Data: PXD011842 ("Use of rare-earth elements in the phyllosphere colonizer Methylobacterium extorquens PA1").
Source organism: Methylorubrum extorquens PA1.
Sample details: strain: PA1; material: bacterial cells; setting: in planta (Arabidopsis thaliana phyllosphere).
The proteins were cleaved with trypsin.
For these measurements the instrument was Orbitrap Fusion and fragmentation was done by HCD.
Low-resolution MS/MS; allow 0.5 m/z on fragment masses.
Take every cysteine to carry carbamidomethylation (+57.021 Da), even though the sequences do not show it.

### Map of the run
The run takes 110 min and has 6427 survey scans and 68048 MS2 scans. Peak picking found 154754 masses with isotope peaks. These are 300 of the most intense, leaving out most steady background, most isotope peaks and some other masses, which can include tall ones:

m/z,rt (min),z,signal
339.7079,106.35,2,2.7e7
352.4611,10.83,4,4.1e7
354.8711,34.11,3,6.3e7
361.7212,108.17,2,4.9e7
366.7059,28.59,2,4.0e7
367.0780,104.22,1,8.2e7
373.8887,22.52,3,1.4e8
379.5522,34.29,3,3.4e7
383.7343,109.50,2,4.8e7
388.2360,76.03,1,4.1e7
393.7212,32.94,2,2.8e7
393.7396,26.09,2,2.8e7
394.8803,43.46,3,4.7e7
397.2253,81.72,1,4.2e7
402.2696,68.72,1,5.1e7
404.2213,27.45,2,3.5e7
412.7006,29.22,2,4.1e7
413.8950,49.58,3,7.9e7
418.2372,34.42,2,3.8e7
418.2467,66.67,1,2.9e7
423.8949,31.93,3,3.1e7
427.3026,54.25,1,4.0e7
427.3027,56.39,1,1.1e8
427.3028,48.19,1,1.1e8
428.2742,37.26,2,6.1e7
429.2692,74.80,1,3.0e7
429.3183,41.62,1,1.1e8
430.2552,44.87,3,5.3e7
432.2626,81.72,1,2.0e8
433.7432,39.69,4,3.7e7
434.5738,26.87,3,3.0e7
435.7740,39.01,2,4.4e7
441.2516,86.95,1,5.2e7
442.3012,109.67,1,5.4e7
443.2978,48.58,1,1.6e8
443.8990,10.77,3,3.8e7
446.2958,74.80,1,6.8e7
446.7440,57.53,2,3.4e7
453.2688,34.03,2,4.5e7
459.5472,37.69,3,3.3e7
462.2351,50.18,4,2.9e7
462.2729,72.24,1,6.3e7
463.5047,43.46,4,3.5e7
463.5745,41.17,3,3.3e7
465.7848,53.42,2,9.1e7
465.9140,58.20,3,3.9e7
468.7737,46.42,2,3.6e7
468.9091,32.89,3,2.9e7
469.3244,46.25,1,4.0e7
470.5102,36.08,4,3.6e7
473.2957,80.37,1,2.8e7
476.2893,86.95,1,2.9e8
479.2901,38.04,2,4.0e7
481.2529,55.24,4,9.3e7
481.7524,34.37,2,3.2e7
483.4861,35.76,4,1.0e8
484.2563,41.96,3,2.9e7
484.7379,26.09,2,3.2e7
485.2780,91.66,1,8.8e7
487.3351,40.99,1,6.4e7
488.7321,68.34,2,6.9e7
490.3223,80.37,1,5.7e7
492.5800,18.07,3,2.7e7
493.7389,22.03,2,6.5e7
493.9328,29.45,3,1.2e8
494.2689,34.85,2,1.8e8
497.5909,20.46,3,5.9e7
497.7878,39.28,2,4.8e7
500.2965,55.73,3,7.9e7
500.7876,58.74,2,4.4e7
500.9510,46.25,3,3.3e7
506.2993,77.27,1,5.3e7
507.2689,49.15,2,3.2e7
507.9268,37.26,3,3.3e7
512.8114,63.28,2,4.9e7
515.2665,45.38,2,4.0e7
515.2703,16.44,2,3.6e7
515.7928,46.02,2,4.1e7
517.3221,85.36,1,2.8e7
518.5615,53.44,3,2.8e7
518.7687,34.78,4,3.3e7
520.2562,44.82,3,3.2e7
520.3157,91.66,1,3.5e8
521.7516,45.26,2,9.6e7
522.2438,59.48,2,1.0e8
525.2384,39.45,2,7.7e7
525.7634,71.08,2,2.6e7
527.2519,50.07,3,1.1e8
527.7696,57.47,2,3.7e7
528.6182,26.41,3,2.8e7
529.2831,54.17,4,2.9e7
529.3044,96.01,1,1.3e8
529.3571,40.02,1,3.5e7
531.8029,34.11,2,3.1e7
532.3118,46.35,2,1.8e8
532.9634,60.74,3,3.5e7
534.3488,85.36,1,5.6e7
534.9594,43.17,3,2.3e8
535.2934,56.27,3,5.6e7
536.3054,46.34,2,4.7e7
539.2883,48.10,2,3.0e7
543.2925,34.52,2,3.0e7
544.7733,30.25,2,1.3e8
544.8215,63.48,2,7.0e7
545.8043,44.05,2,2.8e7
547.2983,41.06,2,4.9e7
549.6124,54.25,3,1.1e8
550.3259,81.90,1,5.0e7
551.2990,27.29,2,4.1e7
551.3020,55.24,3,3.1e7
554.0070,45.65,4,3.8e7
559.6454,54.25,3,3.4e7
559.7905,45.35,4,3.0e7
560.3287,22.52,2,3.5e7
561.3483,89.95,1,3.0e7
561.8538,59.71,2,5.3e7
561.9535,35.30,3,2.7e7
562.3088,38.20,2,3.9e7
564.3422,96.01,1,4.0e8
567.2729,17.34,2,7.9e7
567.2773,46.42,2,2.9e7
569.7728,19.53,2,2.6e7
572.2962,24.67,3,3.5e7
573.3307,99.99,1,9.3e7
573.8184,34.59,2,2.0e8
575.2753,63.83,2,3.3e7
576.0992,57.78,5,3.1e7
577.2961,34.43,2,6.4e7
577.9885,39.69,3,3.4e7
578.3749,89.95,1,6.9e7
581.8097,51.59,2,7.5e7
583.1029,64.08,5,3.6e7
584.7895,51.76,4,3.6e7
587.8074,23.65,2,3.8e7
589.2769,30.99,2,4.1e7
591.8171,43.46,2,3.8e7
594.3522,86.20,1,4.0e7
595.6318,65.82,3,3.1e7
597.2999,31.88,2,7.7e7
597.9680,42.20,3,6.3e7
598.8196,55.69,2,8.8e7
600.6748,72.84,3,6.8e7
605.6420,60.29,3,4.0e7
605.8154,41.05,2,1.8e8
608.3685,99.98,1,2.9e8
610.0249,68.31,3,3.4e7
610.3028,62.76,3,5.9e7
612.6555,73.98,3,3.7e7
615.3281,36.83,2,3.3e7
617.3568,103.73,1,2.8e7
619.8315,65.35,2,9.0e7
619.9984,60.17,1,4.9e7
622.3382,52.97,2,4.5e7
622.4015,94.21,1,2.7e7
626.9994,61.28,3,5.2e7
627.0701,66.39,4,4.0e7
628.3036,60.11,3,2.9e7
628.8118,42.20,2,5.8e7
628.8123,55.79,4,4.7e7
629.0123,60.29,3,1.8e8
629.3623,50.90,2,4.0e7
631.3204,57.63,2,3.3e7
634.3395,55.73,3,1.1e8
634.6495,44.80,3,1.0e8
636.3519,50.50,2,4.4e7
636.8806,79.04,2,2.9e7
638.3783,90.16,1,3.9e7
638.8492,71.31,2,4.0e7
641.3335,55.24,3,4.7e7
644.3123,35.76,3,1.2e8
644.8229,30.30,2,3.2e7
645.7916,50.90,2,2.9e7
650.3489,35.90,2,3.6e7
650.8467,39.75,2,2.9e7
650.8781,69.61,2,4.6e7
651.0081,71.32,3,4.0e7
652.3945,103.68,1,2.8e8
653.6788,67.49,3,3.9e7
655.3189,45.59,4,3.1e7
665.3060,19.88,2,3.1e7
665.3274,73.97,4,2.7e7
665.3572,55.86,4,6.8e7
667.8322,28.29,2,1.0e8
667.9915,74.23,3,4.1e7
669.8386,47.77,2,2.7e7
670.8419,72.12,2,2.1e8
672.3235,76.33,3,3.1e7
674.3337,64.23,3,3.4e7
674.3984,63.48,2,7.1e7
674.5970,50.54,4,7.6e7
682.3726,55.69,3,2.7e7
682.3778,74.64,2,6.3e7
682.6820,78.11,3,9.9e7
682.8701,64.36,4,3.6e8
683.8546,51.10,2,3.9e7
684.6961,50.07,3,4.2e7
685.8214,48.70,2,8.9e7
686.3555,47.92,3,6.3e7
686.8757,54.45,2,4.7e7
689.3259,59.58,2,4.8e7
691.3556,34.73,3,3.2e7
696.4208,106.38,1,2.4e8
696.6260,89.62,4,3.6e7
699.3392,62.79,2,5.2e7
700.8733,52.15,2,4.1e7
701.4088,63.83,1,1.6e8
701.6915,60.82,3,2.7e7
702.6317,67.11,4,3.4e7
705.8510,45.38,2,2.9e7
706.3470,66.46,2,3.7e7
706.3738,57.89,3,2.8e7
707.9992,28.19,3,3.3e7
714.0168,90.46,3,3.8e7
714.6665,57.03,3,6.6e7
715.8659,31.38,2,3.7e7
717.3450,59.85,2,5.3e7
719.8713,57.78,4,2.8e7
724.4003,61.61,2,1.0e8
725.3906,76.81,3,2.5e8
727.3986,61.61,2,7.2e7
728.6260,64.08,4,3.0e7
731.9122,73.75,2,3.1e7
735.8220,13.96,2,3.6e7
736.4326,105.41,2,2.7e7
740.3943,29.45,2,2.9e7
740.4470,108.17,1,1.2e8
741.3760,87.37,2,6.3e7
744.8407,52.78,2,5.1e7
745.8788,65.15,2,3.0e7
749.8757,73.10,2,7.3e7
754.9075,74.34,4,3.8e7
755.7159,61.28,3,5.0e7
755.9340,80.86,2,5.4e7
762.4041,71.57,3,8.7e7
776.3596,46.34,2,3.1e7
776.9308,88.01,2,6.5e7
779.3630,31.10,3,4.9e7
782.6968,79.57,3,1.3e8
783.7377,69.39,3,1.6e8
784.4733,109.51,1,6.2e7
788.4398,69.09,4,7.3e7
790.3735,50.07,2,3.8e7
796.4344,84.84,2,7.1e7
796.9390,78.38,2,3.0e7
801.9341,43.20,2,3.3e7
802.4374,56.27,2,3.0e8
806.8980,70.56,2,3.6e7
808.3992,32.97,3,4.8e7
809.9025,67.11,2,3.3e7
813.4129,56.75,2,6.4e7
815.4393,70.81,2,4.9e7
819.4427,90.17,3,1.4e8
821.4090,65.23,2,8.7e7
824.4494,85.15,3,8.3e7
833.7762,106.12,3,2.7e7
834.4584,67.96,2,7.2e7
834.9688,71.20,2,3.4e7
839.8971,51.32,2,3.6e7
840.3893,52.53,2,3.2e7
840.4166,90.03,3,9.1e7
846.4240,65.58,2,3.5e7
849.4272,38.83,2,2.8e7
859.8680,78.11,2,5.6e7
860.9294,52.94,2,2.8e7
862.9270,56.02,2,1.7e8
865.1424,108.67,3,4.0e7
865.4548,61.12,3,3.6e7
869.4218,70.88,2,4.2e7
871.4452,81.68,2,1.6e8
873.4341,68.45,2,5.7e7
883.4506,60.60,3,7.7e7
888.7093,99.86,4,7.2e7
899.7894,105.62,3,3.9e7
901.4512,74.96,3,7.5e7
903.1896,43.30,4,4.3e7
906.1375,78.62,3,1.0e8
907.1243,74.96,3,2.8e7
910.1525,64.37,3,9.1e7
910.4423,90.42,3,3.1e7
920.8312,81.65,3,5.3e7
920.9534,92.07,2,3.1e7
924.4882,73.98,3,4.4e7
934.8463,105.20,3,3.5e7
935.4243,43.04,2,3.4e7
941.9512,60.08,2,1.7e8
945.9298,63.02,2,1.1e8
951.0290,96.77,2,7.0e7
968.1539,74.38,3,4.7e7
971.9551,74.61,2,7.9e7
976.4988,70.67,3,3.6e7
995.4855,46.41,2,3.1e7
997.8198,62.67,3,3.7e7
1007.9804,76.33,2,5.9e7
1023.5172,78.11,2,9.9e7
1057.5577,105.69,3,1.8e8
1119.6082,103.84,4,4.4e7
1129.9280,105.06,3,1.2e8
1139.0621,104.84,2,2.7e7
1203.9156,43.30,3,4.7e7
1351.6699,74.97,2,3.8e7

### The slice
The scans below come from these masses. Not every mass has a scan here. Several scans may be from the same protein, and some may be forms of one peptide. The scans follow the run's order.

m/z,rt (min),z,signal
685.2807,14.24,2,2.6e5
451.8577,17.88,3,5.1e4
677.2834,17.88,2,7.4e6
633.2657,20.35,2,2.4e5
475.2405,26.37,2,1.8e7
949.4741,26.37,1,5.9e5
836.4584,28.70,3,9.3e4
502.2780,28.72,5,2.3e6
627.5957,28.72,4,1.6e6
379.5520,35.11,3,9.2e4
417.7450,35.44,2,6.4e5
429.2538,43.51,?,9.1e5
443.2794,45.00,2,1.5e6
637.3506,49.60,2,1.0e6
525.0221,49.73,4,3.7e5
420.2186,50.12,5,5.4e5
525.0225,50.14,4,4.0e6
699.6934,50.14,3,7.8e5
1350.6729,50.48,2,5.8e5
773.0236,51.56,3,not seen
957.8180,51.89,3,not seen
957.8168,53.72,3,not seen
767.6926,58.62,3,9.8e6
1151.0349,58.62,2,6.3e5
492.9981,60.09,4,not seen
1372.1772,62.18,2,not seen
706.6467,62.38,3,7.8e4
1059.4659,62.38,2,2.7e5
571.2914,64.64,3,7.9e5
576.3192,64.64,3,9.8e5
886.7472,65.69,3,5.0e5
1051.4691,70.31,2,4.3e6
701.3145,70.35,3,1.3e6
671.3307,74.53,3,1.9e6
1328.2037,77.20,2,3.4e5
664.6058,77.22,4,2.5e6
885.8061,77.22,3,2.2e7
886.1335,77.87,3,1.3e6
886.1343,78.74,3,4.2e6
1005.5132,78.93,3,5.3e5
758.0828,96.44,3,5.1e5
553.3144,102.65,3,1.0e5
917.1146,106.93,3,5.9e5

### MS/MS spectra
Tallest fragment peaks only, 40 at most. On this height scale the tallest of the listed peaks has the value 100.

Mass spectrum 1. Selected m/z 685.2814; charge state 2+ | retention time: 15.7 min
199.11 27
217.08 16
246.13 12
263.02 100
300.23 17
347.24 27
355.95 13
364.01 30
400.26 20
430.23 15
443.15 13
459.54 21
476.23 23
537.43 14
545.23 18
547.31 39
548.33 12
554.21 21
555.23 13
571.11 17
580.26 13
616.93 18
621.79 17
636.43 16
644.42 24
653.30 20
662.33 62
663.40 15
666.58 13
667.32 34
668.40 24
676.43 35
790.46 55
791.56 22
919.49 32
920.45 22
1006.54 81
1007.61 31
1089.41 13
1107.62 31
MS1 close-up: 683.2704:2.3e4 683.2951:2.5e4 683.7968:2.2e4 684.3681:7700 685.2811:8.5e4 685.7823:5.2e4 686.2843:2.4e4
Assigned peaks: 246.13 [y2]; 263.02 [b2]; 347.24 [y3]; 364.01 [b3]; 476.23 [y4]; 547.31 [y5]; 548.33 [y5 iso1]; 554.21 [y10++]; 580.26 [b5]; 644.42 [y6-H2O]; 662.33 [y6]; 663.40 [y6 iso1]; 676.43 [prec-H2O++]; 790.46 [y7]; 791.56 [y7 iso1]; 919.49 [y8]; 920.45 [y8 iso1]; 1006.54 [y9]; 1007.61 [y9 iso1]; 1089.41 [y10-H2O]; 1107.62 [y10]
Leading candidate: M[+15.9949]DTSEQDAETAR (prob. 0.99)
Protein: MucR family transcriptional regulator (BK022_13620, A0A1S1P548, Methylorubrum extorquens)

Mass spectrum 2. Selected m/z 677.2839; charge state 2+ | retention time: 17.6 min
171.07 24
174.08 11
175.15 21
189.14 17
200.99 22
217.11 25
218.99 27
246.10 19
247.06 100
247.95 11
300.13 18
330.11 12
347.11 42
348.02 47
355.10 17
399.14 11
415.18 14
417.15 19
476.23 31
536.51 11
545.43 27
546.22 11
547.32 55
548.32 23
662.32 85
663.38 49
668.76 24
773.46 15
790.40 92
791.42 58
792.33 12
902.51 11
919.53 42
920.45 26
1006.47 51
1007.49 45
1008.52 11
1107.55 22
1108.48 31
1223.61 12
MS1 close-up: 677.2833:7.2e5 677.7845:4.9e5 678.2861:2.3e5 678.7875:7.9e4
Compared with scan 1, the neutral mass is about 15.99 Da lighter. Recurring here: that scan's y3, y4, y5, y6, y7, y8, y9 and y10. Shifted by that mass: that scan's b2 to 247.06, b3 to 348.02.
Assigned peaks: 175.15 [y1]; 218.99 [a2]; 246.10 [y2]; 247.06 [b2]; 330.11 [b3-H2O]; 347.11 [y3]; 348.02 [b3]; 417.15 [b4-H2O]; 476.23 [y4]; 545.43 [y10-H2O++]; 547.32 [y5]; 548.32 [y5 iso1]; 662.32 [y6]; 663.38 [y6 iso1]; 773.46 [y7-NH3]; 790.40 [y7]; 791.42 [y7 iso1]; 919.53 [y8]; 920.45 [y8 iso1]; 1006.47 [y9]; 1107.55 [y10]; 1108.48 [b10]
Leading candidate: MDTSEQDAETAR (prob. 0.99)
Protein: MucR family transcriptional regulator (BK022_13620, A0A1S1P548, Methylorubrum extorquens)

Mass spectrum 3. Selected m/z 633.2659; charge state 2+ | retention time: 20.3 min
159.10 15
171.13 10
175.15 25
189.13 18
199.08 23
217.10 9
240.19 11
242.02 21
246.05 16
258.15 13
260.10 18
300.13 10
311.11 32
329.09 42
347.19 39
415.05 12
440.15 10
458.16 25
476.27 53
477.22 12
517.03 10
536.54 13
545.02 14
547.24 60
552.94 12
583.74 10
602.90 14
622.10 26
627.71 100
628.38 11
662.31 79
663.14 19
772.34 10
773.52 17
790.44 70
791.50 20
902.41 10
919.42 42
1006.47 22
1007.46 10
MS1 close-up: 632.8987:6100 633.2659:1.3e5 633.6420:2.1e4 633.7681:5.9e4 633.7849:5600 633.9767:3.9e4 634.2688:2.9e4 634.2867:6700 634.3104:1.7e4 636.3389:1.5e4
Relative to scan 2, this peptide measures about 88.04 Da lighter. Shared peaks include scan 2's y1, y2, y4, y5, y6, y7, y8 and y9. Moved by the same mass: that scan's b2 to 159.10 (b1 here), b3 to 260.10 (b2 here).
Assigned peaks: 159.10 [b1]; 175.15 [y1]; 242.02 [b2-H2O]; 246.05 [y2]; 260.10 [b2]; 329.09 [b3-H2O]; 347.19 [y3 or b3]; 458.16 [b4-H2O]; 476.27 [y4]; 477.22 [y4 iso1]; 547.24 [y5]; 662.31 [y6]; 663.14 [y6 iso1]; 772.34 [b7-H2O or y7-H2O]; 790.44 [y7]; 791.50 [y7 iso1]; 902.41 [y8-NH3 or b8-NH3]; 919.42 [y8]; 1006.47 [y9]; 1007.46 [y9 iso1]
Leading candidate: [+43.0058]-DTSEQDAETAR (prob. 0.90)
Protein: MucR family transcriptional regulator (BK022_13620, A0A1S1P548, Methylorubrum extorquens)

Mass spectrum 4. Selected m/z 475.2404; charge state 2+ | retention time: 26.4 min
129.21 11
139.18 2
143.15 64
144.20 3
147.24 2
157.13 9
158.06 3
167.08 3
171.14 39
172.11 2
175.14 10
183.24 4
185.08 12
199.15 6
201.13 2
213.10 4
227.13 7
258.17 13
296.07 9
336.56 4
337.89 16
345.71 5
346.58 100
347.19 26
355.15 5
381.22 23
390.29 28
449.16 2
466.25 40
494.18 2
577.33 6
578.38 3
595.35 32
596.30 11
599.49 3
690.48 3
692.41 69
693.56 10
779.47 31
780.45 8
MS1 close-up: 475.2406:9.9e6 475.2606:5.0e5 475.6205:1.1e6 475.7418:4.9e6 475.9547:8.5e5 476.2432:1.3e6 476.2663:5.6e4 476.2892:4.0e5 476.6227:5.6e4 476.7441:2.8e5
Assigned peaks: 143.15 [a2]; 157.13 [y1-H2O]; 171.14 [b2]; 175.14 [y1]; 258.17 [b3]; 337.89 [y5-H2O++]; 346.58 [y5++]; 355.15 [b4]; 381.22 [y6-H2O++]; 390.29 [y6++]; 449.16 [y3-NH3]; 577.33 [y4-H2O]; 595.35 [y4]; 596.30 [y4 iso1]; 692.41 [y5]; 693.56 [y5 iso1]; 779.47 [y6]; 780.45 [y6 iso1]
Leading candidate: GLSPEQYR (prob. 0.99)
Protein: MucR family transcriptional regulator (BK022_13620, A0A1S1P548, Methylorubrum extorquens)

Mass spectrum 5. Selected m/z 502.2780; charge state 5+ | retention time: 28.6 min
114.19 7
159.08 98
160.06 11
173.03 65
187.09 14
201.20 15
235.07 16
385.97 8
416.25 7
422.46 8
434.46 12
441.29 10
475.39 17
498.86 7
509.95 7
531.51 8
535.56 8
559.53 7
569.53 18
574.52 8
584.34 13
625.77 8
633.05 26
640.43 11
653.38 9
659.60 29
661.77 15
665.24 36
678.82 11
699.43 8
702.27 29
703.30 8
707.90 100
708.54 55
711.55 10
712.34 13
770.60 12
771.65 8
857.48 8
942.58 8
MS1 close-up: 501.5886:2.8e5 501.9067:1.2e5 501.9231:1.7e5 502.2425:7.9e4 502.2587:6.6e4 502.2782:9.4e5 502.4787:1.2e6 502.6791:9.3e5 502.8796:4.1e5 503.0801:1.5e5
Assigned peaks: 159.08 [a2]; 187.09 [b2]; 385.97 [y6++]; 416.25 [y3]; 441.29 [y12+++]; 498.86 [prec-H2O^5]; 531.51 [b6]; 584.34 [y10++]; 633.05 [y11++]; 661.77 [y12++ or b14-H2O++]; 678.82 [y19+++]; 707.90 [y20+++]; 712.34 [y13++]; 770.60 [y6]; 771.65 [y6 iso1]; 857.48 [a9]; 942.58 [y8]
Leading candidate: SVSLSGRPTAETGPPKATPQEIRK (prob. 0.99)
Protein: MucR family transcriptional regulator (BK022_13620, A0A1S1P548, Methylorubrum extorquens)

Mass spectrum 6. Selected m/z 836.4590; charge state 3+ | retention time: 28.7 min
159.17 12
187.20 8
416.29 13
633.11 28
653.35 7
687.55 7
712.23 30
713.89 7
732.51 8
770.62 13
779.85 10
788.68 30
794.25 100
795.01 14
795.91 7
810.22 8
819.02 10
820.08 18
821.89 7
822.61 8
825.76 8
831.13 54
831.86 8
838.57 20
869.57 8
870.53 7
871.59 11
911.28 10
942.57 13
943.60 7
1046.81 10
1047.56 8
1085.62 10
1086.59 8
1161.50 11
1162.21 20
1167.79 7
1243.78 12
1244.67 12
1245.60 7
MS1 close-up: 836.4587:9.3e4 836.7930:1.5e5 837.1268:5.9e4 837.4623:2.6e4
Same neutral mass as scan 5, in a different charge state and at about the same time. The peaks in common include that scan's b2, y3, y6, y8, y11++ and y13++.
Assigned peaks: 159.17 [a2]; 187.20 [b2]; 416.29 [y3]; 633.11 [y11++]; 687.55 [b7]; 712.23 [y13++]; 770.62 [y6]; 810.22 [b17-H2O++]; 819.02 [b17++]; 869.57 [b18++]; 871.59 [y7]; 911.28 [y17++]; 942.57 [y8]; 943.60 [y8 iso1]; 1046.81 [b21++]; 1085.62 [b11]; 1086.59 [b11 iso1]; 1161.50 [y22++]; 1167.79 [y10]; 1243.78 [b13]
Leading candidate: SVSLSGRPTAETGPPKATPQEIRK (prob. 0.90)
Protein: MucR family transcriptional regulator (BK022_13620, A0A1S1P548, Methylorubrum extorquens)

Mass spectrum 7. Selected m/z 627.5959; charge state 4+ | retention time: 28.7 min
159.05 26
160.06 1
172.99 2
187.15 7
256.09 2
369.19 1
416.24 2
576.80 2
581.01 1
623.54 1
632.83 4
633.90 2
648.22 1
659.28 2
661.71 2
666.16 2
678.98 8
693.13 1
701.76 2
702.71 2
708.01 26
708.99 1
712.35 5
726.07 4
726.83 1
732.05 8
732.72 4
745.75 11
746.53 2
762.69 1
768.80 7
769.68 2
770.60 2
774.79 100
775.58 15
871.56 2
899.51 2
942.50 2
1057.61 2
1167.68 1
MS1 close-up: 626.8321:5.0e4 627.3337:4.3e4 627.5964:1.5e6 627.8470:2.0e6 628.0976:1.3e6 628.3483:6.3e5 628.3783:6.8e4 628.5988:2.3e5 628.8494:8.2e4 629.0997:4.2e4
Same neutral mass as scan 6, in a different charge state and at about the same time. The peaks in common include that scan's b2, y3, y8, y11++ and y13++.
Assigned peaks: 159.05 [a2]; 187.15 [b2]; 256.09 [b3-H2O]; 416.24 [y3]; 632.83 [y11++]; 678.98 [y19+++]; 708.01 [y20+++]; 712.35 [y13++]; 745.75 [y21+++]; 774.79 [y22+++ or b16-H2O++]; 942.50 [y8]
Leading candidate: SVSLSGRPTAETGPPKATPQEIRK (prob. 0.99)
Protein: MucR family transcriptional regulator (BK022_13620, A0A1S1P548, Methylorubrum extorquens)

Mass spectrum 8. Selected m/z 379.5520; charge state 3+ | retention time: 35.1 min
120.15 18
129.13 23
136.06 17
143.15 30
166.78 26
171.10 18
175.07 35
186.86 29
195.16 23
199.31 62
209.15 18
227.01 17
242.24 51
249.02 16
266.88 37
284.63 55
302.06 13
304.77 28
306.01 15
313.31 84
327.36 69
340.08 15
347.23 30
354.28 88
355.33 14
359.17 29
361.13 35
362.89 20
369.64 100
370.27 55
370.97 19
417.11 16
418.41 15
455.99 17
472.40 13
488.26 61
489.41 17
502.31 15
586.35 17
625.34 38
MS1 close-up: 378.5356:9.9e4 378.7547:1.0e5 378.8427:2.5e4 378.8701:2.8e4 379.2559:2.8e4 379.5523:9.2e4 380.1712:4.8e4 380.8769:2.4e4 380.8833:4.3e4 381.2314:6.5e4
Assigned peaks: 175.07 [y1]; 199.31 [a2]; 209.15 [b2-H2O or y5+++]; 242.24 [y6+++]; 313.31 [y5++]; 359.17 [y3]; 362.89 [y6++]; 455.99 [y8++]; 488.26 [y4]; 489.41 [y4 iso1]; 625.34 [y5]
Leading candidate: LLGEVHEAIR (prob. 0.99)
Protein: MucR family transcriptional regulator (BK022_13620, A0A1S1P548, Methylorubrum extorquens)

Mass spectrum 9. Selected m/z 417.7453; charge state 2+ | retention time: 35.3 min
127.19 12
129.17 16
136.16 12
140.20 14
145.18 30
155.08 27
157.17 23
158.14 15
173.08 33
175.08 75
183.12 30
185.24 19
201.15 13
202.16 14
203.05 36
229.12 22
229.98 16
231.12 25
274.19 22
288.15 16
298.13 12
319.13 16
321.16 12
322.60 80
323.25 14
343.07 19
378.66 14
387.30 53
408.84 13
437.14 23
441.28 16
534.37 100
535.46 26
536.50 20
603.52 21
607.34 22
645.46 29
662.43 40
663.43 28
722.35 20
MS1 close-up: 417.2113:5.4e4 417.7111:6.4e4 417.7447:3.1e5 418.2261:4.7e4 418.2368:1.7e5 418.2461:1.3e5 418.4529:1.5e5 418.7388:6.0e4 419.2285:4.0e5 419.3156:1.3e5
Assigned peaks: 145.18 [a2]; 155.08 [b2-H2O]; 157.17 [y1-H2O]; 173.08 [b2]; 175.08 [y1]; 274.19 [y2]; 387.30 [y3]; 408.84 [prec-H2O++]; 534.37 [y4]; 535.46 [y4 iso1]; 662.43 [y5]
Leading candidate: ATQFLVR (prob. 0.90)
Protein: Acid phosphatase (Mchl_1849, B7KV41, Methylorubrum extorquens)

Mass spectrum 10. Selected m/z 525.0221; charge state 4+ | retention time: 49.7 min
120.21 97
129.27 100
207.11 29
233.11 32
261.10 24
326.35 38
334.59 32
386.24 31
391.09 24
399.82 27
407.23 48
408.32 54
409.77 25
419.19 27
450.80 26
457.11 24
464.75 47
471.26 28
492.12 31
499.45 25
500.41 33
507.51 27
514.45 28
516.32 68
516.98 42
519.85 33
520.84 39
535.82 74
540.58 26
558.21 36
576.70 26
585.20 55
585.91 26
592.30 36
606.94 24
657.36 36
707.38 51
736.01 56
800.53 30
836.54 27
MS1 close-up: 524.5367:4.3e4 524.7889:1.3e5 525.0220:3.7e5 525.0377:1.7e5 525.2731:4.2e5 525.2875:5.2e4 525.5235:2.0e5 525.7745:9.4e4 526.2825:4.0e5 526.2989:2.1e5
Assigned peaks: 120.21 [Imm-F]; 334.59 [b6++]; 407.23 [y3]; 408.32 [b7++]; 514.45 [b9++]; 520.84 [prec-H2O++++]; 535.82 [y9++]; 558.21 [b10++]; 585.20 [y10++]; 592.30 [y5]; 657.36 [y17+++]; 707.38 [y6]; 836.54 [y7]
Leading candidate: KSISHDFLVSFEDGKPYK (prob. 0.99)
Protein: MucR family transcriptional regulator (BK022_13620, A0A1S1P548, Methylorubrum extorquens)

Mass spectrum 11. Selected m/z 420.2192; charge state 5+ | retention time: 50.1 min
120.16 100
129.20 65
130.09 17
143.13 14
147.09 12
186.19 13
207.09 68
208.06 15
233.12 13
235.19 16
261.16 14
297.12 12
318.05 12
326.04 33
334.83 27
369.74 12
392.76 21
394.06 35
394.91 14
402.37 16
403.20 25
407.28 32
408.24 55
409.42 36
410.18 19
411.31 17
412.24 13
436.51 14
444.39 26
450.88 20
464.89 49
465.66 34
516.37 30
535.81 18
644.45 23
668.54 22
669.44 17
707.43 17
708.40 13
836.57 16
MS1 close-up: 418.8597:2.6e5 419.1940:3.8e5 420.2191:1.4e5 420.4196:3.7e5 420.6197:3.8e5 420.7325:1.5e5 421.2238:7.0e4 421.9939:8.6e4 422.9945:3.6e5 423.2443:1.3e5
Same neutral mass as scan 10, in a different charge state and at about the same time. The peaks in common include that scan's b6++, b7++, y3, y6, y7 and y9++.
Assigned peaks: 120.16 [Imm-F]; 129.20 [y1-H2O]; 147.09 [y1]; 334.83 [b6++]; 407.28 [y3]; 408.24 [b7++]; 464.89 [b8++]; 535.81 [y9++]; 668.54 [b6]; 707.43 [y6]; 836.57 [y7]
Leading candidate: KSISHDFLVSFEDGKPYK (prob. 0.99)
Protein: MucR family transcriptional regulator (BK022_13620, A0A1S1P548, Methylorubrum extorquens)

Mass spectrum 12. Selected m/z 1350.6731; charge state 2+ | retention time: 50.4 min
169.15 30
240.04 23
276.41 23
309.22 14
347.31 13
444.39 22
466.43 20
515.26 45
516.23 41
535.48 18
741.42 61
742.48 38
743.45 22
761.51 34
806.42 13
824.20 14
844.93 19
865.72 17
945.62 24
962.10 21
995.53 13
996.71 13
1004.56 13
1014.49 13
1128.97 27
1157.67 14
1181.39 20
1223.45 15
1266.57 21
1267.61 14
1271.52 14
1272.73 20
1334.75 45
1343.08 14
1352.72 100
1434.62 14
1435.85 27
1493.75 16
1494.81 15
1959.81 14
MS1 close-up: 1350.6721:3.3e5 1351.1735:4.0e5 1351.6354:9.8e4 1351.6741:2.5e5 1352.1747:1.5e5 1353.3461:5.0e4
Assigned peaks: 276.41 [y2]; 347.31 [y3]; 515.26 [y5]; 741.42 [y7]; 742.48 [y7 iso1]; 995.53 [b9]; 1266.57 [b12]; 1267.61 [b12 iso1]; 1272.73 [y25++]; 1434.62 [y14]; 1959.81 [b19]
Leading candidate: RIAEPEAEVEAAPEPVAAEPEPAAEK (prob. 0.90)
Protein: MucR family transcriptional regulator (BK022_13620, A0A1S1P548, Methylorubrum extorquens)

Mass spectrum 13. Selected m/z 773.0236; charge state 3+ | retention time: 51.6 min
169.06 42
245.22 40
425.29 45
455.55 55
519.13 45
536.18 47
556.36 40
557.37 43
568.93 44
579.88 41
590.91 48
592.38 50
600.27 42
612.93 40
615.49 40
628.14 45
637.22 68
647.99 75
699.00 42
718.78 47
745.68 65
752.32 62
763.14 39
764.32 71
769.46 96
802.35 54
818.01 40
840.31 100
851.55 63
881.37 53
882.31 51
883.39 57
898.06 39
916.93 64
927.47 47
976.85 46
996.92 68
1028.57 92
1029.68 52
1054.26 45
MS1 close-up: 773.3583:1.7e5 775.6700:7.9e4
Assigned peaks: 519.13 [y4]; 556.36 [b5]; 637.22 [y11++]; 718.78 [y12++]; 769.46 [y6]; 840.31 [y7]; 881.37 [y15++]; 927.47 [y8]; 1028.57 [y9]; 1029.68 [y9 iso1]
Leading candidate: AKWGLPNDYPM[+15.9949]TSASYSEQR (prob. 0.90)
Protein: MucR family transcriptional regulator (BK022_13620, A0A1S1P548, Methylorubrum extorquens)

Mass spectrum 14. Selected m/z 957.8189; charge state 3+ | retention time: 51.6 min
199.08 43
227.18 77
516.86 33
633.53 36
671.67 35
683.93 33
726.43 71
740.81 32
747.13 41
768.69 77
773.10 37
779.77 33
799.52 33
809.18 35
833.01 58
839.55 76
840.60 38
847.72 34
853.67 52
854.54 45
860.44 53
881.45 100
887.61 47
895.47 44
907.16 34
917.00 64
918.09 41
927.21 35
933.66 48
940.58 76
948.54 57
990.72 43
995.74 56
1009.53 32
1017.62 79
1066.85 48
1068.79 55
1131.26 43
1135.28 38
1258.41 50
Assigned peaks: no ion series assigned
Leading candidate: not identified

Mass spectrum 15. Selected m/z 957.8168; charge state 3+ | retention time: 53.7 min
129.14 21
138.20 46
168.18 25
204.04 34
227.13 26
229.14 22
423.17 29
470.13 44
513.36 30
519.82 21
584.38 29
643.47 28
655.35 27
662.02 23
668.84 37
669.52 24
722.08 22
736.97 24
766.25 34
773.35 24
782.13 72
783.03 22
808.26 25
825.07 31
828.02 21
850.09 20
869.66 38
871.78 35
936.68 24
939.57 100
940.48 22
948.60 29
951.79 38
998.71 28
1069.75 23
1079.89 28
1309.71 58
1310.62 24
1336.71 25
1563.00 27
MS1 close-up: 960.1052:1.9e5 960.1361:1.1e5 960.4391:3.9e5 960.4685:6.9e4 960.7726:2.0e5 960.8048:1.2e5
Assigned peaks: 129.14 [y1-H2O]; 138.20 [y2++]; 470.13 [b8++]; 513.36 [b4]; 519.82 [b9++]; 584.38 [b10++]; 643.47 [y6]; 655.35 [b12++]; 668.84 [y13++]; 782.13 [y15++]; 869.66 [y8]; 939.57 [b8]; 940.48 [b8 iso1]; 951.79 [prec-H2O+++]; 998.71 [y9]; 1069.75 [y10]; 1309.71 [b12]; 1310.62 [b12 iso1]; 1336.71 [y13 or y26++]; 1563.00 [y15]
Leading candidate: [+43.0058]-RIAEPEAEVEAAPEPVAAEPEPAAEKK (prob. 0.30); alternatively something else (prob. 0.70)
Protein: MucR family transcriptional regulator (BK022_13620, A0A1S1P548, Methylorubrum extorquens), if the peptide is right

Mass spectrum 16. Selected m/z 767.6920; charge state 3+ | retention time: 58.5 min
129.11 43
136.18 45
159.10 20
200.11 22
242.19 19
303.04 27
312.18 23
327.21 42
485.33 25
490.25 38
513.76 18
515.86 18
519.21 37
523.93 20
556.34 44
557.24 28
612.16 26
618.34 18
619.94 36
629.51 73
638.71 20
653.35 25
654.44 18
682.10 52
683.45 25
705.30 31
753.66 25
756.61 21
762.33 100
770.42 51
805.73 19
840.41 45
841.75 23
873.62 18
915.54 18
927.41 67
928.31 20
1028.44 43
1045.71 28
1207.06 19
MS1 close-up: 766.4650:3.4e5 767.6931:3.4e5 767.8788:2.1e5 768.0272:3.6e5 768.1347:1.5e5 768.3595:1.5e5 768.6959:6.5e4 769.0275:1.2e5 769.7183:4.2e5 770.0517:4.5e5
Compared with scan 13, this peptide measures about 15.99 Da lighter. Recurring here: scan 13's b5, y4, y7, y8 and y9. Moved by the same mass, divided by the ion's charge: that scan's y15++ to 873.62.
Assigned peaks: 136.18 [Imm-Y]; 159.10 [Imm-W]; 200.11 [b2]; 303.04 [y2]; 327.21 [b6++]; 519.21 [y4]; 556.34 [b5]; 619.94 [y11-H2O++]; 653.35 [b6]; 682.10 [y5]; 840.41 [y7]; 873.62 [y15++]; 927.41 [y8]; 928.31 [y8 iso1]; 1028.44 [y9]
Leading candidate: AKWGLPNDYPMTSASYSEQR (prob. 0.99)
Protein: MucR family transcriptional regulator (BK022_13620, A0A1S1P548, Methylorubrum extorquens)

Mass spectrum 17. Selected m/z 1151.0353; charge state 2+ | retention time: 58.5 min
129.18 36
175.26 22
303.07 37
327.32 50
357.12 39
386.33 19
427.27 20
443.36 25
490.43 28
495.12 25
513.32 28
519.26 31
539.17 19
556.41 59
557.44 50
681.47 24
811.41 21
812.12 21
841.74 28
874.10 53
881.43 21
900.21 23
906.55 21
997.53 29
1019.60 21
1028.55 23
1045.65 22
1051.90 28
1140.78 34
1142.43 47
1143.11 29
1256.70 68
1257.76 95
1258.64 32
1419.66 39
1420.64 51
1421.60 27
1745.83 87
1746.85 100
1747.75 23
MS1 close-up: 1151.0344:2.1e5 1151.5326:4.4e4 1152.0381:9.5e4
The same neutral mass as scan 16, in a different charge state and at about the same time. The peaks in common include that scan's b5, y2 and y4.
Assigned peaks: 175.26 [y1]; 303.07 [y2]; 386.33 [b3]; 443.36 [b4]; 519.26 [y4]; 539.17 [b5-NH3]; 556.41 [b5]; 1028.55 [y9 or b9-NH3]; 1045.65 [b9]; 1051.90 [y18++]; 1142.43 [prec-H2O++]; 1256.70 [y11]; 1419.66 [y12]; 1745.83 [y15]; 1746.85 [y15 iso1]
Leading candidate: AKWGLPNDYPMTSASYSEQR (prob. 0.98)
Protein: MucR family transcriptional regulator (BK022_13620, A0A1S1P548, Methylorubrum extorquens)

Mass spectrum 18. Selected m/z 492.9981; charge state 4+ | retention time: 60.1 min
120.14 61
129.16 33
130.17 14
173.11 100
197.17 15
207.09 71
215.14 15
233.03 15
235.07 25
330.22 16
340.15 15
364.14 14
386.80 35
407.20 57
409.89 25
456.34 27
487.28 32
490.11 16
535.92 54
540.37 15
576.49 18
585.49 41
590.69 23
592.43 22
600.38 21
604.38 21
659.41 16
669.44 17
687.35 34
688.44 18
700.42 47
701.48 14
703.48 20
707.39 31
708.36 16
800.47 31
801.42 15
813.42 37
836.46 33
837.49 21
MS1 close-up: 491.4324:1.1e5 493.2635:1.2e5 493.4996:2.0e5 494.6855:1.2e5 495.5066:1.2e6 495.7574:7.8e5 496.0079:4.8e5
Relative to scan 10, this peptide measures about 128.10 Da lighter. Shared peaks include scan 10's y3, y5, y6, y7, y9++ and y10++.
Assigned peaks: 120.14 [Imm-F]; 129.16 [y1-H2O]; 173.11 [a2]; 407.20 [y3]; 535.92 [y9++]; 540.37 [b5]; 576.49 [y10-H2O++]; 585.49 [y10++]; 590.69 [y15+++]; 592.43 [y5]; 669.44 [b6-H2O]; 687.35 [b6]; 688.44 [b6 iso1]; 707.39 [y6]; 708.36 [y6 iso1]; 800.47 [b7]; 801.42 [b7 iso1]; 836.46 [y7]; 837.49 [y7 iso1]
Leading candidate: SISHDFLVSFEDGKPYK (prob. 0.99)
Protein: MucR family transcriptional regulator (BK022_13620, A0A1S1P548, Methylorubrum extorquens)

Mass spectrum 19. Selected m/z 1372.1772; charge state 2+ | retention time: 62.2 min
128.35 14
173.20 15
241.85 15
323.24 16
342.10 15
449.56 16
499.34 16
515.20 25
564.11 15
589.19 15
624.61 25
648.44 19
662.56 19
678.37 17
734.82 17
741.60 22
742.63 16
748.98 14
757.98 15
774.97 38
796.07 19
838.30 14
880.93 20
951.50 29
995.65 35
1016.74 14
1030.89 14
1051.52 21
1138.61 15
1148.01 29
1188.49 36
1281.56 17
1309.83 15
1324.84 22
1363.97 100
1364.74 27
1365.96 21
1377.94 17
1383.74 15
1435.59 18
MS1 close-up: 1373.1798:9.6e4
Assigned peaks: 499.34 [y4-NH3]; 995.65 [y9]
Leading candidate: MM[+15.9949]GPDWASPNTFRIGASALHAELVR (prob. 0.35); alternatively something else (prob. 0.65)

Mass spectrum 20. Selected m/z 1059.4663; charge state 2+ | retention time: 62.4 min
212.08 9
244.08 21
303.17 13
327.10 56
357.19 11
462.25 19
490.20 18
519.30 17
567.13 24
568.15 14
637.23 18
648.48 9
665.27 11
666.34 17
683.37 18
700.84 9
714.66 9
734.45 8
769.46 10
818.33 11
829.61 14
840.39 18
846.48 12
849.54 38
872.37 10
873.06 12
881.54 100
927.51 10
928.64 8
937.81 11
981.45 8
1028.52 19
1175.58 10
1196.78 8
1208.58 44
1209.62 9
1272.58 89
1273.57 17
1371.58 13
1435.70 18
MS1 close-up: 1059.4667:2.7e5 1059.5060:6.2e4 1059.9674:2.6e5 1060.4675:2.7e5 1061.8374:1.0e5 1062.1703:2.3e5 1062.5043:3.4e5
Compared with scan 13, the neutral mass is about 199.13 Da lighter. The peaks in common include scan 13's y4, y6, y7, y8, y9 and y15++. Shifted by that mass: that scan's b5 to 357.19 (b3 here).
Assigned peaks: 244.08 [b2]; 303.17 [y2]; 357.19 [b3]; 519.30 [y4]; 665.27 [y5-NH3 or b6-H2O]; 666.34 [b6-NH3]; 683.37 [b6]; 769.46 [y6]; 818.33 [a7]; 840.39 [y7]; 846.48 [b7]; 872.37 [y15-H2O++]; 881.54 [y15++]; 927.51 [y8]; 1028.52 [y9]; 1175.58 [y10]; 1272.58 [y11]; 1273.57 [y11 iso1]; 1435.70 [y12]
Leading candidate: WGLPNDYPM[+15.9949]TSASYSEQR (prob. 0.99)
Protein: MucR family transcriptional regulator (BK022_13620, A0A1S1P548, Methylorubrum extorquens)

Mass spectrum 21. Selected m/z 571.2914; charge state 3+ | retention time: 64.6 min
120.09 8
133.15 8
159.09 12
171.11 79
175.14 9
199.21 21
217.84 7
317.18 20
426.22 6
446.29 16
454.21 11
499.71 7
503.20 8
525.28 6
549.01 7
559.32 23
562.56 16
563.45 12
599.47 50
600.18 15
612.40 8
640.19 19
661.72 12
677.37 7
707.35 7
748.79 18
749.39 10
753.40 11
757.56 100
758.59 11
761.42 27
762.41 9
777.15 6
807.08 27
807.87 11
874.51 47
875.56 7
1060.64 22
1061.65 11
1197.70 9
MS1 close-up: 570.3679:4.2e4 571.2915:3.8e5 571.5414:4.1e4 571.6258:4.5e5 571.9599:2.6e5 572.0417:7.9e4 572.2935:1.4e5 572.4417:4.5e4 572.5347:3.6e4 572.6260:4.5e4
Assigned peaks: 159.09 [Imm-W]; 171.11 [a2]; 175.14 [y1]; 199.21 [b2]; 317.18 [y3]; 446.29 [y4]; 559.32 [y5]; 599.47 [y10++]; 677.37 [y12++]; 757.56 [y13++]; 761.42 [y7]; 762.41 [y7 iso1]; 807.08 [y14++]; 874.51 [y8]; 875.56 [y8 iso1]; 1060.64 [y9]; 1061.65 [y9 iso1]; 1197.70 [y10]
Leading candidate: VVCGVHWLSDIEAAR (prob. 0.99)
Protein: a variant or close relative of Acid phosphatase (Mchl_1849, B7KV41, Methylorubrum extorquens)

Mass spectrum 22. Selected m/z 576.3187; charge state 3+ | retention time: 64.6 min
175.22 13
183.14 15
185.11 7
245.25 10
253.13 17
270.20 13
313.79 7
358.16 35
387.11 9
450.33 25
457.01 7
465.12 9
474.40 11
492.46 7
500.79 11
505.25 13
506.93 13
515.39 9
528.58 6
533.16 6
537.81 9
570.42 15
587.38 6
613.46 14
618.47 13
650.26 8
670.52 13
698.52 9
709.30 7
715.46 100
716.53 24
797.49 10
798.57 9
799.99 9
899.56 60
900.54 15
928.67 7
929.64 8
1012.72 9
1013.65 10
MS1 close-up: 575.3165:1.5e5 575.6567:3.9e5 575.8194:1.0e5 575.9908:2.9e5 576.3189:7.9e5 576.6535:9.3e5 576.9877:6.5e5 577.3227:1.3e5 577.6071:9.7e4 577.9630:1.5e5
Assigned peaks: 175.22 [y1]; 253.13 [y4++ or b2-NH3]; 270.20 [b2]; 358.16 [y6++]; 450.33 [b8++]; 505.25 [y4]; 506.93 [b9++]; 570.42 [prec-H2O+++]; 613.46 [b5]; 618.47 [y5]; 670.52 [b6]; 698.52 [y6-NH3]; 715.46 [y6]; 716.53 [y6 iso1]; 899.56 [b8]; 900.54 [b8 iso1]; 1012.72 [b9]
Leading candidate: LRPFVGNDLPICVAR (prob. 0.99)
Protein: Acid phosphatase (Mchl_1849, B7KV41, Methylorubrum extorquens)

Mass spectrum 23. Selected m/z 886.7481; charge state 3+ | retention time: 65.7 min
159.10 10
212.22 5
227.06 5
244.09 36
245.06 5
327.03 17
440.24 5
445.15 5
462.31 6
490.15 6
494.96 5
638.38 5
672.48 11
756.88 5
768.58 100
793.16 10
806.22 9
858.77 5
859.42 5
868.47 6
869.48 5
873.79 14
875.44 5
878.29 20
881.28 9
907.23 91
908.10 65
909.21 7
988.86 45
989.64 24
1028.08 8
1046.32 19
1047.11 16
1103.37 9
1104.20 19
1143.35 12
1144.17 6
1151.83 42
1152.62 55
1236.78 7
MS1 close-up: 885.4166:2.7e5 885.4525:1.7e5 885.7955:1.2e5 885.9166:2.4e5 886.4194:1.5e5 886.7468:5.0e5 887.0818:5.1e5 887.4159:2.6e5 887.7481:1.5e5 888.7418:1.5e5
Assigned peaks: 159.10 [Imm-W]; 244.09 [b2]; 494.96 [y8++]; 793.16 [y14++]; 858.77 [y15++]; 859.42 [y7]; 907.23 [y16++]; 988.86 [y17++]; 1046.32 [y18++]; 1103.37 [y19++]; 1143.35 [y20-NH3++]; 1151.83 [y20++]; 1236.78 [y22++]
Leading candidate: WGLPNDYPMTSASYSEQRSELAR (prob. 0.99)
Protein: MucR family transcriptional regulator (BK022_13620, A0A1S1P548, Methylorubrum extorquens)

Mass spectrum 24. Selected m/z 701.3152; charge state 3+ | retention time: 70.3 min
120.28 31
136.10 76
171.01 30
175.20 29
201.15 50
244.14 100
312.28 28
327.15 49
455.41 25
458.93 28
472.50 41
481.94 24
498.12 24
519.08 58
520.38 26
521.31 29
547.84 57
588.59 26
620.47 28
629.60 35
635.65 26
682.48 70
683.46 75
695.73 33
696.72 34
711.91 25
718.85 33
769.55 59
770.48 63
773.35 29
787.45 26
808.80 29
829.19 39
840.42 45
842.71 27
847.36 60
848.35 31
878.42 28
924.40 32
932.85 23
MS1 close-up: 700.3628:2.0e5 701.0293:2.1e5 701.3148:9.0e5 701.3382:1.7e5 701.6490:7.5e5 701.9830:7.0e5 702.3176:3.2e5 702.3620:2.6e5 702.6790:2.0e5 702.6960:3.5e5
Compared with scan 20, this peptide measures about 15.99 Da lighter. The peaks in common include scan 20's b2, b6, y4, y6 and y7.
Assigned peaks: 136.10 [Imm-Y]; 175.20 [y1]; 244.14 [b2]; 519.08 [y4]; 588.59 [b10++]; 682.48 [y5]; 683.46 [b6]; 695.73 [prec-H2O+++]; 769.55 [y6]; 840.42 [y7]
Leading candidate: WGLPNDYPMTSASYSEQR (prob. 0.90)
Protein: MucR family transcriptional regulator (BK022_13620, A0A1S1P548, Methylorubrum extorquens)

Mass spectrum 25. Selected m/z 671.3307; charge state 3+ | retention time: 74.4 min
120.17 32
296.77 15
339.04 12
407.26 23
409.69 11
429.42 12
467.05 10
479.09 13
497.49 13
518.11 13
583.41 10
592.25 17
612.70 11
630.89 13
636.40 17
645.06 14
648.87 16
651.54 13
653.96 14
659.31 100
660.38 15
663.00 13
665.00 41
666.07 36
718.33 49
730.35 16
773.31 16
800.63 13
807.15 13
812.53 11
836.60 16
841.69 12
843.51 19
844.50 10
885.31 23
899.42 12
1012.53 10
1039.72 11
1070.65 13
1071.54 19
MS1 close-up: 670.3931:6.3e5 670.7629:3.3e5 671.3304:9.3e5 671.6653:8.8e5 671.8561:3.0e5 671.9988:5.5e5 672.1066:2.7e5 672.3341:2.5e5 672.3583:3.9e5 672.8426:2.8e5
Relative to scan 18, the neutral mass is about 43.01 Da heavier. Recurring here: scan 18's y3, y5 and y7. Shifted by that mass: scan 18's b5 to 583.41, b6 to 730.35, b7 to 843.51.
Assigned peaks: 120.17 [Imm-F]; 296.77 [y5++]; 407.26 [y3]; 583.41 [b5]; 592.25 [y5]; 730.35 [b6]; 773.31 [y13++]; 836.60 [y7]; 841.69 [y14++]; 843.51 [b7]; 844.50 [b7 iso1]; 885.31 [y15++]; 1070.65 [y9]
Leading candidate: [+43.0058]-SISHDFLVSFEDGKPYK (prob. 0.75); alternatively something else (prob. 0.25)
Protein: MucR family transcriptional regulator (BK022_13620, A0A1S1P548, Methylorubrum extorquens), if the peptide is right

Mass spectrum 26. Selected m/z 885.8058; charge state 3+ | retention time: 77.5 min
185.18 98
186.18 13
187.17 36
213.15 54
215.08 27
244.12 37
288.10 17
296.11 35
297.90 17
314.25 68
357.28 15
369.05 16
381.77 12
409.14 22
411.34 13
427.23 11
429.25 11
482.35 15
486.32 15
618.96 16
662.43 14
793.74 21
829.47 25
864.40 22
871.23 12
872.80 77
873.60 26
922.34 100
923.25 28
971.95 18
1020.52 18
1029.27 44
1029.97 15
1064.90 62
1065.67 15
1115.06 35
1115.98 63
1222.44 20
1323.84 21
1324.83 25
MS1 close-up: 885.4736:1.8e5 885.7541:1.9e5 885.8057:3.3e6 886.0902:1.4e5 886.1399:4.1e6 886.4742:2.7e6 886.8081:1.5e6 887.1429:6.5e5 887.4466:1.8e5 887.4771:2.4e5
Assigned peaks: 185.18 [a2]; 213.15 [b2]; 244.12 [y2]; 296.11 [b3-H2O]; 314.25 [b3]; 357.28 [y3]; 427.23 [b4]; 486.32 [y4]; 618.96 [y11++]; 662.43 [y12++]; 793.74 [y14++]; 872.80 [y16++]; 922.34 [y17++]; 971.95 [y18++]; 1029.27 [y19++]; 1064.90 [y20++]; 1115.06 [y21++]; 1222.44 [y23++]; 1323.84 [y12]
Leading candidate: LVTLTADVVSAYVSNNHVQSAELPK (prob. 0.99)
Protein: MucR family transcriptional regulator (BK022_13620, A0A1S1P548, Methylorubrum extorquens)

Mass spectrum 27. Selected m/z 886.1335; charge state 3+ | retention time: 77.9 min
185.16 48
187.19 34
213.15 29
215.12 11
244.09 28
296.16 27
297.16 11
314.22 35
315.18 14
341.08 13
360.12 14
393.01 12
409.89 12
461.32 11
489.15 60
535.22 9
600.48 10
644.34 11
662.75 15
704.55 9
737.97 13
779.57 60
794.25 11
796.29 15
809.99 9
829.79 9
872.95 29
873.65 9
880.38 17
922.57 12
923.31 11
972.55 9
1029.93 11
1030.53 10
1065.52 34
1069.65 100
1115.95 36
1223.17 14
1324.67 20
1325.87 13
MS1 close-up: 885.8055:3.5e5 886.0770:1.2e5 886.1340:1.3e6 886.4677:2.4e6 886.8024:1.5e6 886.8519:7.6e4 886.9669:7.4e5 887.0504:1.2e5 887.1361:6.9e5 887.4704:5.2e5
Assigned peaks: 185.16 [a2]; 213.15 [b2]; 244.09 [y2]; 296.16 [b3-H2O]; 314.22 [b3]; 644.34 [y6]; 662.75 [y12++]; 794.25 [y14++]; 829.79 [y15++]; 872.95 [y16++]; 880.38 [prec-H2O+++]; 922.57 [y17++]; 1029.93 [y19++]; 1065.52 [y20++]; 1115.95 [y21++]; 1324.67 [y12]; 1325.87 [y12 iso1]
Leading candidate: LVTLTADVVSAYVSN[+0.9840]NHVQSAELPK (prob. 0.50); alternatively LVTLTADVVSAYVSNN[+0.9840]HVQSAELPK (prob. 0.45)
Protein: MucR family transcriptional regulator (BK022_13620, A0A1S1P548, Methylorubrum extorquens)

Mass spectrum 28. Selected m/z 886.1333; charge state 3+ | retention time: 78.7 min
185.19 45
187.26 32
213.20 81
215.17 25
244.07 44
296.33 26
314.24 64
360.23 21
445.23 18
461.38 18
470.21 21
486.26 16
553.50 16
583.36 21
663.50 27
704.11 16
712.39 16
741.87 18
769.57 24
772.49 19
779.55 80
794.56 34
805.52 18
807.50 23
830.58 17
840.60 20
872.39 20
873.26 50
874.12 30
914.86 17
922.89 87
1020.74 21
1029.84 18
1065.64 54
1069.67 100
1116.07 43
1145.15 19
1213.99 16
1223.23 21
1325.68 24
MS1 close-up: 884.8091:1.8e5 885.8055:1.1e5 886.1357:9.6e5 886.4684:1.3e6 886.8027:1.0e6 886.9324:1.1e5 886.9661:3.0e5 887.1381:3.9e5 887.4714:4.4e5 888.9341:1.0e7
Assigned peaks: 185.19 [a2]; 213.20 [b2]; 244.07 [y2]; 296.33 [b3-H2O]; 314.24 [b3]; 486.26 [y4]; 712.39 [y13++]; 772.49 [y7]; 873.26 [y16++]; 922.89 [y17++]; 1020.74 [y19-H2O++]; 1029.84 [y19++]; 1213.99 [y23-H2O++ or y23-NH3++]
Leading candidate: LVTLTADVVSAYVSNN[+0.9840]HVQSAELPK (prob. 0.35); alternatively LVTLTADVVSAYVSN[+0.9840]NHVQSAELPK (prob. 0.35); alternatively LVTLTADVVSAYVSNNHVQ[+0.9840]SAELPK (prob. 0.10); alternatively something else (prob. 0.20)
Protein: MucR family transcriptional regulator (BK022_13620, A0A1S1P548, Methylorubrum extorquens), if the peptide is right

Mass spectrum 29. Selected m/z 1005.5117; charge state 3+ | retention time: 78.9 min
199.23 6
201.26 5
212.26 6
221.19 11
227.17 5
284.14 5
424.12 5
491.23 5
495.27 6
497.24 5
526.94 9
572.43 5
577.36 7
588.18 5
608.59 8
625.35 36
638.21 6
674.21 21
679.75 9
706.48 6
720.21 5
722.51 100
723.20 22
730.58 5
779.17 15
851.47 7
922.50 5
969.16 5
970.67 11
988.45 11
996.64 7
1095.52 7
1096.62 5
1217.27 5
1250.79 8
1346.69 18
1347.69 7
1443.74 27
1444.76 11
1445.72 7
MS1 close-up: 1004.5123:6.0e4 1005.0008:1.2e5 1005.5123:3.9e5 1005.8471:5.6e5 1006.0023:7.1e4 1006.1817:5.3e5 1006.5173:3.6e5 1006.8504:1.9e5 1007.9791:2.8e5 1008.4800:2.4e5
Assigned peaks: 221.19 [b2]; 625.35 [y13++]; 674.21 [y14++]; 722.51 [y15++]; 779.17 [y16++]; 851.47 [b8]; 1346.69 [y14]; 1347.69 [y14 iso1]; 1443.74 [y15]; 1444.76 [y15 iso1]
Leading candidate: GYLSEEATPNLVAILPPPPAGHSAAEAADR (prob. 0.60); alternatively something else (prob. 0.40)
Protein: Acid phosphatase (Mchl_1849, B7KV41, Methylorubrum extorquens), if the peptide is right

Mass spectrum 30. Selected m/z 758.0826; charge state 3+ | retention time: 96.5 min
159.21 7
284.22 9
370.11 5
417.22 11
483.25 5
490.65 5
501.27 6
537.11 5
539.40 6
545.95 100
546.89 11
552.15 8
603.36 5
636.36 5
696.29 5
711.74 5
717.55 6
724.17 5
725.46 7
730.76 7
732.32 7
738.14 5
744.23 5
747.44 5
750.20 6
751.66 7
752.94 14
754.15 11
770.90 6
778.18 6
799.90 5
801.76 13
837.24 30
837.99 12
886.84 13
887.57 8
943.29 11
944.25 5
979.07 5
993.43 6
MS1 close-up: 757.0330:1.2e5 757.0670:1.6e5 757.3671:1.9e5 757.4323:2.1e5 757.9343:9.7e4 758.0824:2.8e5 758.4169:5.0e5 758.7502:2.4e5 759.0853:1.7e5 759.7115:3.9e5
Assigned peaks: 370.11 [b5-H2O]; 417.22 [y3]; 483.25 [b6-H2O]; 501.27 [b6]; 545.95 [y9++]; 603.36 [y10++]; 801.76 [y14++]; 837.24 [y15++]; 886.84 [y16++]; 943.29 [y17++]; 993.43 [y8]
Leading candidate: TGASALVAVLLADPGFRTDLER (prob. 0.90)
Protein: Acid phosphatase (Mchl_1849, B7KV41, Methylorubrum extorquens)

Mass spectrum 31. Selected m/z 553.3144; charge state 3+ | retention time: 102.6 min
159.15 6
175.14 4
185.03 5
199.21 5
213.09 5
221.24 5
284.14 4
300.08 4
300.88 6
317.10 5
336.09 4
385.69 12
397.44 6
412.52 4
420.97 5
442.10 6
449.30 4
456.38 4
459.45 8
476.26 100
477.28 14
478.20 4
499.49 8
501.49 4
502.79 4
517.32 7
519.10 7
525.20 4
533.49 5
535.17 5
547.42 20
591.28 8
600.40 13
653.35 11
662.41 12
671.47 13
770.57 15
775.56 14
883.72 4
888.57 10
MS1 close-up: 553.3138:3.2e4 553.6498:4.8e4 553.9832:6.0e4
Assigned peaks: 159.15 [b2]; 175.14 [y1]; 317.10 [b4]; 385.69 [b9++]; 476.26 [y4]; 477.28 [y4 iso1]; 547.42 [prec-H2O+++]; 591.28 [y5]; 600.40 [b7]; 653.35 [b8-H2O]; 662.41 [y6]; 671.47 [b8 or y13++]; 770.57 [b9]; 775.56 [y7]; 883.72 [b10]; 888.57 [y8]
Leading candidate: TGASALVAVLLADPGFR (prob. 0.99)
Protein: Acid phosphatase (Mchl_1849, B7KV41, Methylorubrum extorquens)

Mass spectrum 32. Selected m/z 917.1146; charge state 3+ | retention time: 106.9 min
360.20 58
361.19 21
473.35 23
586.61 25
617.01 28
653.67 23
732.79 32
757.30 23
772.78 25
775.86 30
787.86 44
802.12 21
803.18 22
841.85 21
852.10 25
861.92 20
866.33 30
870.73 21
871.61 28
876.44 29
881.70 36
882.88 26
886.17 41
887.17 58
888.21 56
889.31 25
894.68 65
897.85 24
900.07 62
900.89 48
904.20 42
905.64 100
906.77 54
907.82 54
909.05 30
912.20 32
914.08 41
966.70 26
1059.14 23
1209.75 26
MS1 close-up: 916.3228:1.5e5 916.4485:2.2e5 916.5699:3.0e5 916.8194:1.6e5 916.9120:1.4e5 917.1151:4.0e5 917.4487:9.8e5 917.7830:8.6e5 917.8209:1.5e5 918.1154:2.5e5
Assigned peaks: 360.20 [y3]; 361.19 [y3 iso1]; 473.35 [y4]; 732.79 [y6]; 904.20 [y17++]; 966.70 [y8]; 1209.75 [y10]
Leading candidate: WALATDDVADGGAALLQDYACVLGQR (prob. 0.90)
Protein: Acid phosphatase (Mchl_1849, B7KV41, Methylorubrum extorquens)

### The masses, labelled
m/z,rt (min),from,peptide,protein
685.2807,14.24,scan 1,M[+15.9949]DTSEQDAETAR,MucR family transcriptional regulator (A0A1S1P548)
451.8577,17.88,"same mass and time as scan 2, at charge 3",MDTSEQDAETAR,MucR family transcriptional regulator (A0A1S1P548)
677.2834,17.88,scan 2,MDTSEQDAETAR,MucR family transcriptional regulator (A0A1S1P548)
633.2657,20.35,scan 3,[+43.0058]-DTSEQDAETAR,MucR family transcriptional regulator (A0A1S1P548)
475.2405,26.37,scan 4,GLSPEQYR,MucR family transcriptional regulator (A0A1S1P548)
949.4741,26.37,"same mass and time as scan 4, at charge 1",GLSPEQYR,MucR family transcriptional regulator (A0A1S1P548)
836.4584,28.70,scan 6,SVSLSGRPTAETGPPKATPQEIRK,MucR family transcriptional regulator (A0A1S1P548)
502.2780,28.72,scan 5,SVSLSGRPTAETGPPKATPQEIRK,MucR family transcriptional regulator (A0A1S1P548)
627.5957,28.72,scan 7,SVSLSGRPTAETGPPKATPQEIRK,MucR family transcriptional regulator (A0A1S1P548)
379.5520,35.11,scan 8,LLGEVHEAIR,MucR family transcriptional regulator (A0A1S1P548)
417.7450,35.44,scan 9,ATQFLVR,Acid phosphatase (B7KV41)
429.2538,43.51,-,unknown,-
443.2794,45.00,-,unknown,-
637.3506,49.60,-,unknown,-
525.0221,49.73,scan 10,KSISHDFLVSFEDGKPYK,MucR family transcriptional regulator (A0A1S1P548)
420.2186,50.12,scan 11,KSISHDFLVSFEDGKPYK,MucR family transcriptional regulator (A0A1S1P548)
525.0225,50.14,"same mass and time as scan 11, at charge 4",KSISHDFLVSFEDGKPYK,MucR family transcriptional regulator (A0A1S1P548)
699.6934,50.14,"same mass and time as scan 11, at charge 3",KSISHDFLVSFEDGKPYK,MucR family transcriptional regulator (A0A1S1P548)
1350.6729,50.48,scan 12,RIAEPEAEVEAAPEPVAAEPEPAAEK,MucR family transcriptional regulator (A0A1S1P548)
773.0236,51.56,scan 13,AKWGLPNDYPM[+15.9949]TSASYSEQR,MucR family transcriptional regulator (A0A1S1P548)
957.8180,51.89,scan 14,unknown,-
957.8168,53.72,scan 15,[+43.0058]-RIAEPEAEVEAAPEPVAAEPEPAAEKK (only a guess),"MucR family transcriptional regulator (A0A1S1P548), if the peptide is right"
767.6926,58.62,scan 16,AKWGLPNDYPMTSASYSEQR,MucR family transcriptional regulator (A0A1S1P548)
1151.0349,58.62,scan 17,AKWGLPNDYPMTSASYSEQR,MucR family transcriptional regulator (A0A1S1P548)
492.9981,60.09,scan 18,SISHDFLVSFEDGKPYK,MucR family transcriptional regulator (A0A1S1P548)
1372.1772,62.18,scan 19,MM[+15.9949]GPDWASPNTFRIGASALHAELVR (only a guess),-
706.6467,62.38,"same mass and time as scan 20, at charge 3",WGLPNDYPM[+15.9949]TSASYSEQR,MucR family transcriptional regulator (A0A1S1P548)
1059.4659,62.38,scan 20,WGLPNDYPM[+15.9949]TSASYSEQR,MucR family transcriptional regulator (A0A1S1P548)
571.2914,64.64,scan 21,VVCGVHWLSDIEAAR,a variant or close relative of Acid phosphatase (B7KV41)
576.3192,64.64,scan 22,LRPFVGNDLPICVAR,Acid phosphatase (B7KV41)
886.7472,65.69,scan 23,WGLPNDYPMTSASYSEQRSELAR,MucR family transcriptional regulator (A0A1S1P548)
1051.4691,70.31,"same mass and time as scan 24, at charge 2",WGLPNDYPMTSASYSEQR,MucR family transcriptional regulator (A0A1S1P548)
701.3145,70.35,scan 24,WGLPNDYPMTSASYSEQR,MucR family transcriptional regulator (A0A1S1P548)
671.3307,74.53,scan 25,[+43.0058]-SISHDFLVSFEDGKPYK (uncertain),"MucR family transcriptional regulator (A0A1S1P548), if the peptide is right"
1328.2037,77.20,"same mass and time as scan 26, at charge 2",LVTLTADVVSAYVSNNHVQSAELPK,MucR family transcriptional regulator (A0A1S1P548)
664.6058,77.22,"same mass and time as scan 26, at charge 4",LVTLTADVVSAYVSNNHVQSAELPK,MucR family transcriptional regulator (A0A1S1P548)
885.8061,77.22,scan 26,LVTLTADVVSAYVSNNHVQSAELPK,MucR family transcriptional regulator (A0A1S1P548)
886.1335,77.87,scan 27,LVTLTADVVSAYVSN[+0.9840]NHVQSAELPK (site uncertain),MucR family transcriptional regulator (A0A1S1P548)
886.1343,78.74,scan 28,LVTLTADVVSAYVSNN[+0.9840]HVQSAELPK (only a guess),"MucR family transcriptional regulator (A0A1S1P548), if the peptide is right"
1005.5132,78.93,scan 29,GYLSEEATPNLVAILPPPPAGHSAAEAADR (uncertain),"Acid phosphatase (B7KV41), if the peptide is right"
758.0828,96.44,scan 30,TGASALVAVLLADPGFRTDLER,Acid phosphatase (B7KV41)
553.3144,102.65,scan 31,TGASALVAVLLADPGFR,Acid phosphatase (B7KV41)
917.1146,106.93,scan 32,WALATDDVADGGAALLQDYACVLGQR,Acid phosphatase (B7KV41)

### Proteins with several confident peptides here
- Scans 1, 2, 3, 4, 5, 6, 7, 8, 10, 11, 12, 13, 16, 17, 18, 20, 23, 24, 26 and 27: 12 peptides of MucR family transcriptional regulator (BK022_13620, A0A1S1P548, Methylorubrum extorquens). These scans cover residues 1-88, 98-130 and 140-165 of its 176 residues. Scans 15, 25 and 28 may belong here too.
- Scans 9, 21, 22, 30, 31 and 32: 6 peptides of Acid phosphatase (Mchl_1849, B7KV41, Methylorubrum extorquens) or of its close relatives. Scan 29 may belong here too.